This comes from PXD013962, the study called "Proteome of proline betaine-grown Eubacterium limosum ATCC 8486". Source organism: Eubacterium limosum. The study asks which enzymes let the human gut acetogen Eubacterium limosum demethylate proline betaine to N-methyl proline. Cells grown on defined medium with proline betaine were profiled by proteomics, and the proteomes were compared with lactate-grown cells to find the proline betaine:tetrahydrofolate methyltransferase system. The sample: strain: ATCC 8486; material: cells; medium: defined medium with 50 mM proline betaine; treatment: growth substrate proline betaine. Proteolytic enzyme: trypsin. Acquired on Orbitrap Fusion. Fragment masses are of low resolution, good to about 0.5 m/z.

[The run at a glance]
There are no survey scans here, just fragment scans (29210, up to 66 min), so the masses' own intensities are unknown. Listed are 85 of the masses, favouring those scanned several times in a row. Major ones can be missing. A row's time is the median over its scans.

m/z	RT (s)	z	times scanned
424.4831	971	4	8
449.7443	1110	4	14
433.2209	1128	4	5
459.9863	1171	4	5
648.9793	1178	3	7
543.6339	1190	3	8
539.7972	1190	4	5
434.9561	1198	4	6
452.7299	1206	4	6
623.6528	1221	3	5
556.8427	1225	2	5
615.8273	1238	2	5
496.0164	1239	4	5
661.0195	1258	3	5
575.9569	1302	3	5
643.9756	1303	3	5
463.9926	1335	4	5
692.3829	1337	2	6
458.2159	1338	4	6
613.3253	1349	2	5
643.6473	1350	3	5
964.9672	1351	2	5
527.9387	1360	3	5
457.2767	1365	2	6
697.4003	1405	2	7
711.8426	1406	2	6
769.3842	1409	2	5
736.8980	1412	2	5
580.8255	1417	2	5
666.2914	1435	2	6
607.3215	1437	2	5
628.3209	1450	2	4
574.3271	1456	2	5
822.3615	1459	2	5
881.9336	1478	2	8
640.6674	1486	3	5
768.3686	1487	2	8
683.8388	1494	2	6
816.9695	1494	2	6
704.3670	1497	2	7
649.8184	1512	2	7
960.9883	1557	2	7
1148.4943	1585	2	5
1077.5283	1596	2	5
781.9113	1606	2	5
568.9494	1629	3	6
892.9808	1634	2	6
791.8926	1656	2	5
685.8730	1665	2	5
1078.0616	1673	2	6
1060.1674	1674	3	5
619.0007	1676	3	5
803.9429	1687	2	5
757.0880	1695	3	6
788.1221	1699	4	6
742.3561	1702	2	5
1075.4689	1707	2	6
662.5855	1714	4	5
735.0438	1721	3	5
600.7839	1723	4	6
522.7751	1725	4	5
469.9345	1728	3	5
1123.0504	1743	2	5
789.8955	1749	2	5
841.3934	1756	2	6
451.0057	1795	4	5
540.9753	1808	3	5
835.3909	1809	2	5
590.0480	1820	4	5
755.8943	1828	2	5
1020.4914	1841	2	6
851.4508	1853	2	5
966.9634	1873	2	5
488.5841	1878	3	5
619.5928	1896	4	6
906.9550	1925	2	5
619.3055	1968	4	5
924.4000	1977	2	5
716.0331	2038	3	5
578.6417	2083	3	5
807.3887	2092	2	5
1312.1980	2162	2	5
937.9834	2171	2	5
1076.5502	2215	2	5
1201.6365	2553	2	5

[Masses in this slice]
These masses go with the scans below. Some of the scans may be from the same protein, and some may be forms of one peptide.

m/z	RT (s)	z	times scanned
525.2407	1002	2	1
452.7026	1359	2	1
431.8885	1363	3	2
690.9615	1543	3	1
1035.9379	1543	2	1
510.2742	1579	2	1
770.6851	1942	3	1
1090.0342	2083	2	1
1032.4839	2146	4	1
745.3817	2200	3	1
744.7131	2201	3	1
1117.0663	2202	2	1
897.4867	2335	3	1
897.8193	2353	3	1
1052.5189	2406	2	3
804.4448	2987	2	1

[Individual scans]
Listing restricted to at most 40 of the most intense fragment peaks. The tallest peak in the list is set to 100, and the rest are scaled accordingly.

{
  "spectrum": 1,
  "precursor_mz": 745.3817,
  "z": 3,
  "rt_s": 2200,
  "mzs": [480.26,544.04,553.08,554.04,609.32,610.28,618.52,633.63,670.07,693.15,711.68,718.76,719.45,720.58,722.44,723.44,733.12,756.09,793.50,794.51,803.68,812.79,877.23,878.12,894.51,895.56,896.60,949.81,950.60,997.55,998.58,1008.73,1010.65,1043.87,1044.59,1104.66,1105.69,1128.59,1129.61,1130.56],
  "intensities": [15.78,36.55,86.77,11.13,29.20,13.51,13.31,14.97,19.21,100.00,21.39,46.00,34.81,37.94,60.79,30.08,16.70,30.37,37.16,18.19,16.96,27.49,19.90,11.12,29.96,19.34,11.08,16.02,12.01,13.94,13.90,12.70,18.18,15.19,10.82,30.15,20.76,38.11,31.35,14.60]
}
Proposed sequence: KLTYTQFDMPLTAIEDFAK at M+2, fairly high
Source protein: L-sorbose 1-phosphate reductase (B2M23_01700, A0AAC9QRR1)
Fragment assignments:
y4	480.26
y5	609.32
y6	722.44
y7	793.50
y8	894.51
y10	1104.66
y10(2+)	553.08
y11(2+)	618.52
b8	997.55
b9	1128.59
b11(2+)	670.07
b12(2+)	720.58
b13(2+)	756.09
b14(2+)	812.79
b15(2+)	877.23
b14-H2O(2+)	803.68
y5 M+1	610.28
y6 M+1	723.44
y7 M+1	794.51
y8 M+1	895.56
y10 M+1	1105.69
b9 M+1	1129.61

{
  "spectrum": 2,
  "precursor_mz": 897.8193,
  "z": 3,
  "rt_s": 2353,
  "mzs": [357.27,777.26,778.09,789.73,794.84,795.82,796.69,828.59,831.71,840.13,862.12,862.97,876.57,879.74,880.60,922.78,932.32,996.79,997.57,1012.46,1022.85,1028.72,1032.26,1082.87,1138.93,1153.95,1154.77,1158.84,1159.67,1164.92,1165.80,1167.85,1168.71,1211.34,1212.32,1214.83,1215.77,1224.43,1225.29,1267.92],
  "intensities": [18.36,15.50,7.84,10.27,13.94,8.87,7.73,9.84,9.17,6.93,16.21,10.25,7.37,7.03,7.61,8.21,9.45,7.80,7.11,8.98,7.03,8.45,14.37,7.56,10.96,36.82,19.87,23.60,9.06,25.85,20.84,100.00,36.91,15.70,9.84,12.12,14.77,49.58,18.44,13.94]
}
Proposed sequence: GVIDPSVMVTHIGGIDSIAEATLGLPK at M+1, high
Source protein: L-sorbose 1-phosphate reductase (B2M23_01700, A0AAC9QRR1)
Fragment assignments:
y3	357.27
y8	828.59
y12	1214.83
y23(2+)	1153.95
y24(2+)	1211.34
y25(2+)	1267.92
b17(2+)	840.13
b19(2+)	932.32
b20(2+)	996.79
b21(2+)	1032.26
b24(2+)	1167.85
b25(2+)	1224.43
b9-H2O	880.60
b24-H2O(2+)	1158.84
y20(2+) or y10	1012.46

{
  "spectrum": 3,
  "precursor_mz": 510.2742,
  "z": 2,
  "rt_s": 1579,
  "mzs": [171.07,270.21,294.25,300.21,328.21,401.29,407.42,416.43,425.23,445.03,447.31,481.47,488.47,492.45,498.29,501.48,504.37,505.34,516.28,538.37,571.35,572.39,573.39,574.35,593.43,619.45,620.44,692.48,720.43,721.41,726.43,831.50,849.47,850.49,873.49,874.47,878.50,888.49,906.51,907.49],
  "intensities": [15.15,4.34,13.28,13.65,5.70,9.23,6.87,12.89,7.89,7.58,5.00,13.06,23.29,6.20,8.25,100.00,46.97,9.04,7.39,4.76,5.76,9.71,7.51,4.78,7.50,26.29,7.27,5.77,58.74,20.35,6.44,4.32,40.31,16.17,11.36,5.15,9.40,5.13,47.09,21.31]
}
Proposed sequence: LGETDPLFK, high
Source protein: L-sorbose 1-phosphate reductase (B2M23_01700, A0AAC9QRR1)
Fragment assignments:
y2	294.25
y3	407.42
y4	504.37
y5	619.45
y6	720.43
y7	849.47
y7(2+)	425.23
y8	906.51
b2	171.07
b3	300.21
b4	401.29
b5	516.28
b7	726.43
b8	873.49
y7-H2O	831.50
y7-H2O(2+)	416.43
y8-H2O	888.49
b5-H2O	498.29
parent-H2O(2+)	501.48
y4 M+1	505.34
y5 M+1	620.44
y6 M+1	721.41
y7 M+1	850.49
b8 M+1	874.47
y8 M+1	907.49

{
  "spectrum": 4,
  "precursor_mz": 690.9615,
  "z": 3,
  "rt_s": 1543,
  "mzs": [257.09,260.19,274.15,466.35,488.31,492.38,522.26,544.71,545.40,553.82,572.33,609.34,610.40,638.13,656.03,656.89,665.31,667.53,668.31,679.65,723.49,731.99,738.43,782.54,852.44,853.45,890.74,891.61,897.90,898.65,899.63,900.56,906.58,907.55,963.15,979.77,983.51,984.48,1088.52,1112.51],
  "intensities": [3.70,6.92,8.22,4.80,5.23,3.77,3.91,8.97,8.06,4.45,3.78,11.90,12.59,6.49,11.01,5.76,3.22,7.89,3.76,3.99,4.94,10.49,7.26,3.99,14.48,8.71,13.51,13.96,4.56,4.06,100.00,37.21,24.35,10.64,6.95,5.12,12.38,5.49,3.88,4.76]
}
Proposed sequence: IC[+57.0215]PHC[+57.0215]QYEMNESFDIK, high
Source protein: Nucleic acid-binding protein (B2M23_09530, A0AAC9QUE9)
Fragment assignments:
y2	260.19
y4	522.26
y5	609.34
y6	738.43
y7	852.44
y8	983.51
y8(2+)	492.38
y9	1112.51
y12(2+)	782.54
y14(2+)	899.63
b2	274.15
b5	668.31
b8	1088.52
b8(2+)	544.71
b9(2+)	610.40
b10(2+)	667.53
b11(2+)	731.99
b14(2+)	906.58
b15(2+)	963.15
y7 M+1	853.45
y8 M+1	984.48

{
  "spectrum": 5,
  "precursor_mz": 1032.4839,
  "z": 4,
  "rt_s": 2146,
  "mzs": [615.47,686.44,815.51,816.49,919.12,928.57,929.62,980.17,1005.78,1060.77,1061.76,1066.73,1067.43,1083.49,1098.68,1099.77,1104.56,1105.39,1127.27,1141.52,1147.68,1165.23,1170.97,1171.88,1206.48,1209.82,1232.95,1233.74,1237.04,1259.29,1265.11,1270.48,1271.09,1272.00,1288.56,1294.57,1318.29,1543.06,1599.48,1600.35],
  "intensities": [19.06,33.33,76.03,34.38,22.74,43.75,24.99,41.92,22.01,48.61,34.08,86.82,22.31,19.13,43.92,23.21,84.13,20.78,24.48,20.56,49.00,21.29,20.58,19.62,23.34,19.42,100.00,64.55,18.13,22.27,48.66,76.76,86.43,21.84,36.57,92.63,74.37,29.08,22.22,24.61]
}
Proposed sequence: DFMADINLYNVHYTSSHIMGTTGGDNNDLIEANALAAR at M+2, fairly high
Source protein: L-sorbose 1-phosphate reductase (B2M23_01700, A0AAC9QRR1)
Fragment assignments:
y6	615.47
y7	686.44
y8	815.51
y9	928.57
y25(2+)	1265.11
y36(3+)	1288.56
b9	1083.49
b19(2+)	1127.27
b28(2+)	1543.06
b29(2+)	1599.48
b29(3+)	1066.73
b30(3+)	1104.56
b34(3+)	1232.95
b35(3+)	1270.48
y23(2+) or b32(3+)	1170.97
y8 M+1	816.49
y9 M+1	929.62

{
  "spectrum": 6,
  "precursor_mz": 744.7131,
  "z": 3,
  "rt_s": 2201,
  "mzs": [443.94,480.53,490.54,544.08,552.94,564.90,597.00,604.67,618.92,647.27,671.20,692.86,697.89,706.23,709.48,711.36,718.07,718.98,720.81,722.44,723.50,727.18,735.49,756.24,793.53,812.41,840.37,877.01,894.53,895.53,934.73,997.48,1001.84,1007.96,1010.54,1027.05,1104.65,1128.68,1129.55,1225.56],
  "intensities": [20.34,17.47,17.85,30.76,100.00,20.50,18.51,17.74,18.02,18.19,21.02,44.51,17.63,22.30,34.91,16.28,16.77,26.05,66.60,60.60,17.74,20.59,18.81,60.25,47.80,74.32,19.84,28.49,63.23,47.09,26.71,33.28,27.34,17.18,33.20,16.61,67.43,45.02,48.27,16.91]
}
Proposed sequence: KLTYTQFDMPLTAIEDFAK, high
Source protein: L-sorbose 1-phosphate reductase (B2M23_01700, A0AAC9QRR1)
Fragment assignments:
y6	722.44
y7	793.53
y8	894.53
y10	1104.65
y10(2+)	552.94
b6	735.49
b8	997.48
b9	1128.68
b9(2+)	564.90
b10	1225.56
b12(2+)	720.81
b13(2+)	756.24
b14(2+)	812.41
b15(2+)	877.01
b16(2+)	934.73
b17(2+)	1007.96
b12-H2O(2+)	711.36
y6 M+1	723.50

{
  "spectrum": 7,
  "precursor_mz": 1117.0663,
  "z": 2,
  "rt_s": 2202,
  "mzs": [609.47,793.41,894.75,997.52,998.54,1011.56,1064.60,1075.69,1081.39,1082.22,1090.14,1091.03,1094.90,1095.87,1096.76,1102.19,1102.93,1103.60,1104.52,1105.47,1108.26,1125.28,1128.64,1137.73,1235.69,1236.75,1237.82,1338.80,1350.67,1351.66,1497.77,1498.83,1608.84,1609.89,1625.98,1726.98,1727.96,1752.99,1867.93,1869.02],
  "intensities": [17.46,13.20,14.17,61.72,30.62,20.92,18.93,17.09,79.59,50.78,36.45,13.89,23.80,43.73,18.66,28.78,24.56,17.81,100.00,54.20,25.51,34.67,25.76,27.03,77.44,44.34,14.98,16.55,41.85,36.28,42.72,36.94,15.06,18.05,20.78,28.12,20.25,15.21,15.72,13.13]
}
Proposed sequence: KLTYTQFDMPLTAIEDFAK at M+1, high
Source protein: L-sorbose 1-phosphate reductase (B2M23_01700, A0AAC9QRR1)
Fragment assignments:
y7	793.41
y10	1104.52
y11	1235.69
y12	1350.67
y13	1497.77
y14	1625.98
y15	1726.98
b8	997.52
b9	1128.64
b11	1338.80
b15	1752.99
b16	1867.93
y14-NH3	1608.84
y5 or y11-H2O(2+)	609.47
b8 M+1	998.54
y10 M+1	1105.47
y11 M+1	1236.75
y12 M+1	1351.66
y13 M+1	1498.83
y14-NH3 M+1	1609.89
y15 M+1	1727.96
b16 M+1	1869.02

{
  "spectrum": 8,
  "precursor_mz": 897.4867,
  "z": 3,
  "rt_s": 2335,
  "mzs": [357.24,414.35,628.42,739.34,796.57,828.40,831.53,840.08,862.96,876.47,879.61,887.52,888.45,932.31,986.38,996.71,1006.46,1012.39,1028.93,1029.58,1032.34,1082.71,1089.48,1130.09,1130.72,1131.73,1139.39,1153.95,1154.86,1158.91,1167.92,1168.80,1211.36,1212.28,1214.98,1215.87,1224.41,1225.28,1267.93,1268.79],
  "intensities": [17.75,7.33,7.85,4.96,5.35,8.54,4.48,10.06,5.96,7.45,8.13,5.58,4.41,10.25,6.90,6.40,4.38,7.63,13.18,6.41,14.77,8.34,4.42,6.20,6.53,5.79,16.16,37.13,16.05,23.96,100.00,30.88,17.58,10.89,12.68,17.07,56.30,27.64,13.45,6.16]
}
Proposed sequence: GVIDPSVMVTHIGGIDSIAEATLGLPK, high
Source protein: L-sorbose 1-phosphate reductase (B2M23_01700, A0AAC9QRR1)
Fragment assignments:
y3	357.24
y4	414.35
y6	628.42
y8	828.40
y23(2+)	1153.95
y24(2+)	1211.36
y25(2+)	1267.93
b16(2+)	796.57
b17(2+)	840.08
b19(2+)	932.31
b20(2+)	996.71
b21(2+)	1032.34
b23(2+)	1139.39
b24(2+)	1167.92
b25(2+)	1224.41
b18-H2O(2+)	887.52
b23-H2O(2+)	1130.09
b24-H2O(2+)	1158.91
b22(2+) or y11-NH3	1082.71

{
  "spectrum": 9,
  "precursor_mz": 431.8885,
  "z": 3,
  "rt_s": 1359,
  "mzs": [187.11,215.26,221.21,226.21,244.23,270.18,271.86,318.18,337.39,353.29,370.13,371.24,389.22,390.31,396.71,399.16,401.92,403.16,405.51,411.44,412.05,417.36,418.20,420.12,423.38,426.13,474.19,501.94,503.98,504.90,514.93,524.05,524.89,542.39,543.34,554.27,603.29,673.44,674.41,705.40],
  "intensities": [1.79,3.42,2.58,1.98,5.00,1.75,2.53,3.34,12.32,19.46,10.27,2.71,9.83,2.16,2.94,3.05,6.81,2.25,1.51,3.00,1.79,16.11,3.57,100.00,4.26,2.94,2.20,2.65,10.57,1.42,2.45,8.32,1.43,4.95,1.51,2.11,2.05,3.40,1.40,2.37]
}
Proposed sequence: EGTFGEMIGKPK, high
Source protein: Nucleic acid-binding protein (B2M23_09530, A0AAC9QUE9)
Fragment assignments:
y2	244.23
y5	542.39
y6	673.44
y6(2+)	337.39
y7(2+)	401.92
y9(2+)	503.98
y10(2+)	554.27
y10(3+)	370.13
y11(3+)	389.22
b4-H2O	417.36
b5-H2O	474.19
b6-H2O	603.29
b4-H2O M+1	418.20
y5 M+1	543.34
y6 M+1	674.41

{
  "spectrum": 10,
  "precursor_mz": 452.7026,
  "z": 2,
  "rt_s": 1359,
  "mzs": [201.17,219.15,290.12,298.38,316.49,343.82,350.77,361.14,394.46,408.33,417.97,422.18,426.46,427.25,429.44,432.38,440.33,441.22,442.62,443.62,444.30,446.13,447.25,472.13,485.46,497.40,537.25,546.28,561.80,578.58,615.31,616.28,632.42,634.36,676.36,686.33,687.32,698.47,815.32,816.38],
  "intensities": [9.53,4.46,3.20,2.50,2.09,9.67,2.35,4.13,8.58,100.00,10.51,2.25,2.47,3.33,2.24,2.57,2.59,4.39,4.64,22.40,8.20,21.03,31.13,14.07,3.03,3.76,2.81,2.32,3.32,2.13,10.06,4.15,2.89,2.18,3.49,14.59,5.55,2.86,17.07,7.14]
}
Proposed sequence: HFGIC[+57.0215]AEA, fairly high
Source protein: L-sorbose 1-phosphate reductase (B2M23_01700, A0AAC9QRR1)
Fragment assignments:
y2	219.15
y3	290.12
b5	615.31
b6	686.33
b6(2+)	343.82
b7	815.32
b7(2+)	408.33
y2-H2O	201.17
a4	427.25
parent-H2O(2+)	443.62
b5 M+1	616.28
b6 M+1	687.32
b7 M+1	816.38

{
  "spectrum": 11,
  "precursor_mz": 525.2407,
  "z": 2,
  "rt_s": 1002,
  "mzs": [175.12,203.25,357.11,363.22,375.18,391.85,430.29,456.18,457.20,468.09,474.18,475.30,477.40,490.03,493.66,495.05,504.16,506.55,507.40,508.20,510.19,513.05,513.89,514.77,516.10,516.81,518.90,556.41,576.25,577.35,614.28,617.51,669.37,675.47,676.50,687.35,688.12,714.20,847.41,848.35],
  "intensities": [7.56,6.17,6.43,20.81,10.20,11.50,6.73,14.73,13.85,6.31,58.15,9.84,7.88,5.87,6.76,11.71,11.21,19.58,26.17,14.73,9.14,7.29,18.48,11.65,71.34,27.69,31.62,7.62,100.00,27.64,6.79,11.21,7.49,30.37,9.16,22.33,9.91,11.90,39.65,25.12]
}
Proposed sequence: DSGDVGGVSEK, high
Source protein: Precorrin-6A reductase (cobK, A0ABT5USH9)
Fragment assignments:
y3	363.22
y6	576.25
y7	675.47
y9	847.41
b2	203.25
b4	375.18
b5	474.18
b8	687.35
b4-H2O	357.11
b5-H2O	456.18
b8-H2O	669.37
a2	175.12
parent-H2O(2+)	516.10
b5 M+1	475.30
y6 M+1	577.35
y7 M+1	676.50
y9 M+1	848.35

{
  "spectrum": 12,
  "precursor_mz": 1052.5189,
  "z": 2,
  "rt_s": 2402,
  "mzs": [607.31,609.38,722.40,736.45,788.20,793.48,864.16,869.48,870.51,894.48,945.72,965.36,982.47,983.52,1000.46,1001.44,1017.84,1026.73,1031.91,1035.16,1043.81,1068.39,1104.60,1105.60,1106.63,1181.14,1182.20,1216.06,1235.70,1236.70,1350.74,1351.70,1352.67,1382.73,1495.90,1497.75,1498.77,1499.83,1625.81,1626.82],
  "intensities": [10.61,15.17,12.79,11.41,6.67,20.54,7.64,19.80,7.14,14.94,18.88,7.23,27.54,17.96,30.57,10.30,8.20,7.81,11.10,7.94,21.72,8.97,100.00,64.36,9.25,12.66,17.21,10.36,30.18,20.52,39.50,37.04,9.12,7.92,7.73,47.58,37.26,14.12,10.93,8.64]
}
Against scan 6, this peptide measures about 128.09 Da lighter. The peaks in common include that scan's y6, y7, y8 and y10. Shifted by that mass: scan 6's b6 to 607.31 (b5 here), b8 to 869.48 (b7 here), b9 to 1000.46 (b8 here).
Proposed sequence: LTYTQFDMPLTAIEDFAK, high
Source protein: L-sorbose 1-phosphate reductase (B2M23_01700, A0AAC9QRR1)
Fragment assignments:
y5	609.38
y6	722.40
y7	793.48
y8	894.48
y10	1104.60
y11	1235.70
y12	1350.74
y13	1497.75
y14	1625.81
y15(2+)	864.16
y16(2+)	945.72
b5	607.31
b7	869.48
b8	1000.46
b12	1382.73
b13	1495.90
b6-H2O	736.45
b8-H2O	982.47
parent-H2O(2+)	1043.81
b7 M+1	870.51
b8 M+1	1001.44
y10 M+1	1105.60
y11 M+1	1236.70
y12 M+1	1351.70
y13 M+1	1498.77
y14 M+1	1626.82

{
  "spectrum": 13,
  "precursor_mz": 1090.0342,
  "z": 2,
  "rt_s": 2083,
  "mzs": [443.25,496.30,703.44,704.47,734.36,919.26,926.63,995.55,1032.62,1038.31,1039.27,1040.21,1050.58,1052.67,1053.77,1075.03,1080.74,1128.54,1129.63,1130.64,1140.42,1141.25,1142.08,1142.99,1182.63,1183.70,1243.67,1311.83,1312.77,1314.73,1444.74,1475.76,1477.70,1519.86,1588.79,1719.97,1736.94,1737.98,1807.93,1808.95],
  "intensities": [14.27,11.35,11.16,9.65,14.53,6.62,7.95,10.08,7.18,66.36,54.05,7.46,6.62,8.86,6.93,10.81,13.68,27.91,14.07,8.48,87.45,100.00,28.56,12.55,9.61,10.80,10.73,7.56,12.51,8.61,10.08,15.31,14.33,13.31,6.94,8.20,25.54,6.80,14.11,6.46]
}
Proposed sequence: C[+57.0215]GEISIYLDESDLAGIAPQK, fairly high
Source protein: Nucleic acid-binding protein (B2M23_09530, A0AAC9QUE9)
Fragment assignments:
y4	443.25
y11	1128.54
y12	1243.67
y14	1519.86
y16	1719.97
b16	1736.94
b17	1807.93
b13-H2O	1477.70
y11 M+1	1129.63
b16 M+1	1737.98
b17 M+1	1808.95

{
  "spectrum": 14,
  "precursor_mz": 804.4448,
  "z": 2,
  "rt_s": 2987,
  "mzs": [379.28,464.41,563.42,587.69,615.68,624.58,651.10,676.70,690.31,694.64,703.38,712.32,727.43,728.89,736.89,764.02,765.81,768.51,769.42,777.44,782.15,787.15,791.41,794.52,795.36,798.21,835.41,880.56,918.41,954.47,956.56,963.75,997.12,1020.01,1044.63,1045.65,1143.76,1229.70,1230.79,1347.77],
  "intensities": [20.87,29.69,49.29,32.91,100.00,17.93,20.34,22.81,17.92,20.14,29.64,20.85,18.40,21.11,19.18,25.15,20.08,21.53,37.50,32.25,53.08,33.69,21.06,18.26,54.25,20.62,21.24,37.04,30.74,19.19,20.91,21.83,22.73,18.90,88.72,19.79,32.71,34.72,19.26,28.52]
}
Proposed sequence: no confident match

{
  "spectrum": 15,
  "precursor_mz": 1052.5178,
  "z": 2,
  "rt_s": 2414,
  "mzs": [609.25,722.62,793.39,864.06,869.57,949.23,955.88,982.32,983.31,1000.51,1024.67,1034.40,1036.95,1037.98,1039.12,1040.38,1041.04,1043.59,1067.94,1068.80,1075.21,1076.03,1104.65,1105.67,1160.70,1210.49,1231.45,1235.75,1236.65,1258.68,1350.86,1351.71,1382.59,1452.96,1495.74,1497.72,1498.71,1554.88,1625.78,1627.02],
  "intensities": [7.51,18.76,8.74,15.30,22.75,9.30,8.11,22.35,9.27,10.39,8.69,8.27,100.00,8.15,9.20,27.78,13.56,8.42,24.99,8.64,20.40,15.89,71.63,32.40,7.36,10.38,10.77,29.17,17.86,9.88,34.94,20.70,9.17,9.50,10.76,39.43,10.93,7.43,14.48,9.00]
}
The same precursor as scan 12 and at about the same time. The peaks in common include that scan's y6, y7, y10, y11, y12, y13, y14 and y15(2+).
Proposed sequence: LTYTQFDMPLTAIEDFAK, high
Source protein: L-sorbose 1-phosphate reductase (B2M23_01700, A0AAC9QRR1)
Fragment assignments:
y5	609.25
y6	722.62
y7	793.39
y10	1104.65
y11	1235.75
y12	1350.86
y13	1497.72
y14	1625.78
y15(2+)	864.06
b7	869.57
b8	1000.51
b10	1210.49
b12	1382.59
b13	1495.74
b8-H2O	982.32
parent-H2O(2+)	1043.59
b8-H2O M+1	983.31
y10 M+1	1105.67
y11 M+1	1236.65
y12 M+1	1351.71
y13 M+1	1498.71

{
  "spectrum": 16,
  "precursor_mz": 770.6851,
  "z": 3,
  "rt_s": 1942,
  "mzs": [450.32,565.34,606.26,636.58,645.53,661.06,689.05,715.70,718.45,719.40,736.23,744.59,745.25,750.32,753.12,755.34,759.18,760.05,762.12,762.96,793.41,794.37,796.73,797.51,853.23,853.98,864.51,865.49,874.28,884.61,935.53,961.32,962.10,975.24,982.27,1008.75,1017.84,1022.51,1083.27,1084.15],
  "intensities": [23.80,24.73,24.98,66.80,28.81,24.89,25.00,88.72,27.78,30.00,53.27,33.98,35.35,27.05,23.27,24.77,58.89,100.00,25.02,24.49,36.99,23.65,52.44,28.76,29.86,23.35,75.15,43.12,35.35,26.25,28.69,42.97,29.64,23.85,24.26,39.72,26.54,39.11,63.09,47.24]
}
Proposed sequence: unknown

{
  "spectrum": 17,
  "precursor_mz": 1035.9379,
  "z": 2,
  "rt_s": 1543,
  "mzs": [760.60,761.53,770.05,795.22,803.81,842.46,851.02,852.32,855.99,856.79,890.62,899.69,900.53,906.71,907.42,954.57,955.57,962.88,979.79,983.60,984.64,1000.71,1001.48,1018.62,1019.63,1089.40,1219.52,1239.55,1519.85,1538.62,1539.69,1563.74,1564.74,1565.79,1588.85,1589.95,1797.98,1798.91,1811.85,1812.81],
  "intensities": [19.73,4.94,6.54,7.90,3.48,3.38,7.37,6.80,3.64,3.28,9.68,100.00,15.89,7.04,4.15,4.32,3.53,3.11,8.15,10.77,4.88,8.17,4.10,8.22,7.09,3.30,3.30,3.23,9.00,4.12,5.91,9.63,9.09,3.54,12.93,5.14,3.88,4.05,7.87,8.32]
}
Same neutral mass as scan 4, in a different charge state and at about the same time. The peaks in common include scan 4's y7, y8 and y14(2+).
Proposed sequence: IC[+57.0215]PHC[+57.0215]QYEMNESFDIK, high
Source protein: Nucleic acid-binding protein (B2M23_09530, A0AAC9QUE9)
Fragment assignments:
y7	852.32
y8	983.60
y12	1563.74
y13(2+)	851.02
y14	1797.98
y14(2+)	899.69
y15(2+)	979.79
b9	1219.52
b14	1811.85
y14-H2O(2+)	890.62
y8 M+1	984.64
y12 M+1	1564.74
y14 M+1	1798.91
b14 M+1	1812.81

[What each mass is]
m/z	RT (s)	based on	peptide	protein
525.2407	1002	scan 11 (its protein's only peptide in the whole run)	DSGDVGGVSEK	cobK (rests on one peptide)
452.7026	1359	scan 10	HFGIC[+57.0215]AEA	L-sorbose 1-phosphate reductase (A0AAC9QRR1)
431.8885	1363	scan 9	EGTFGEMIGKPK	Nucleic acid-binding protein (A0AAC9QUE9)
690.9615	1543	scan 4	IC[+57.0215]PHC[+57.0215]QYEMNESFDIK	Nucleic acid-binding protein (A0AAC9QUE9)
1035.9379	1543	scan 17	IC[+57.0215]PHC[+57.0215]QYEMNESFDIK	Nucleic acid-binding protein (A0AAC9QUE9)
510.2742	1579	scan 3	LGETDPLFK	L-sorbose 1-phosphate reductase (A0AAC9QRR1)
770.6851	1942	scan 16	not assigned	-
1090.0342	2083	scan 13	C[+57.0215]GEISIYLDESDLAGIAPQK	Nucleic acid-binding protein (A0AAC9QUE9)
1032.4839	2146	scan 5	DFMADINLYNVHYTSSHIMGTTGGDNNDLIEANALAAR at M+2	L-sorbose 1-phosphate reductase (A0AAC9QRR1)
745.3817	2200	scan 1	KLTYTQFDMPLTAIEDFAK at M+2	L-sorbose 1-phosphate reductase (A0AAC9QRR1)
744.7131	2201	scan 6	KLTYTQFDMPLTAIEDFAK	L-sorbose 1-phosphate reductase (A0AAC9QRR1)
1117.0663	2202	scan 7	KLTYTQFDMPLTAIEDFAK at M+1	L-sorbose 1-phosphate reductase (A0AAC9QRR1)
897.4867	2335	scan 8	GVIDPSVMVTHIGGIDSIAEATLGLPK	L-sorbose 1-phosphate reductase (A0AAC9QRR1)
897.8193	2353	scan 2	GVIDPSVMVTHIGGIDSIAEATLGLPK at M+1	L-sorbose 1-phosphate reductase (A0AAC9QRR1)
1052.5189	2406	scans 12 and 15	LTYTQFDMPLTAIEDFAK	L-sorbose 1-phosphate reductase (A0AAC9QRR1)
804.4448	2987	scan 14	not assigned	-

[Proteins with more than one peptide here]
- Scans 1, 2, 3, 5, 6, 7, 8, 10, 12 and 15: 6 peptides of L-sorbose 1-phosphate reductase (B2M23_01700, A0AAC9QRR1). These scans cover residues 295-359, 365-392 and 416-423 of its 423 residues.
- Scans 4, 9, 13 and 17: 3 peptides of Nucleic acid-binding protein (B2M23_09530, A0AAC9QUE9). These scans cover residues 3-18, 31-42 and 49-68 of its 71 residues.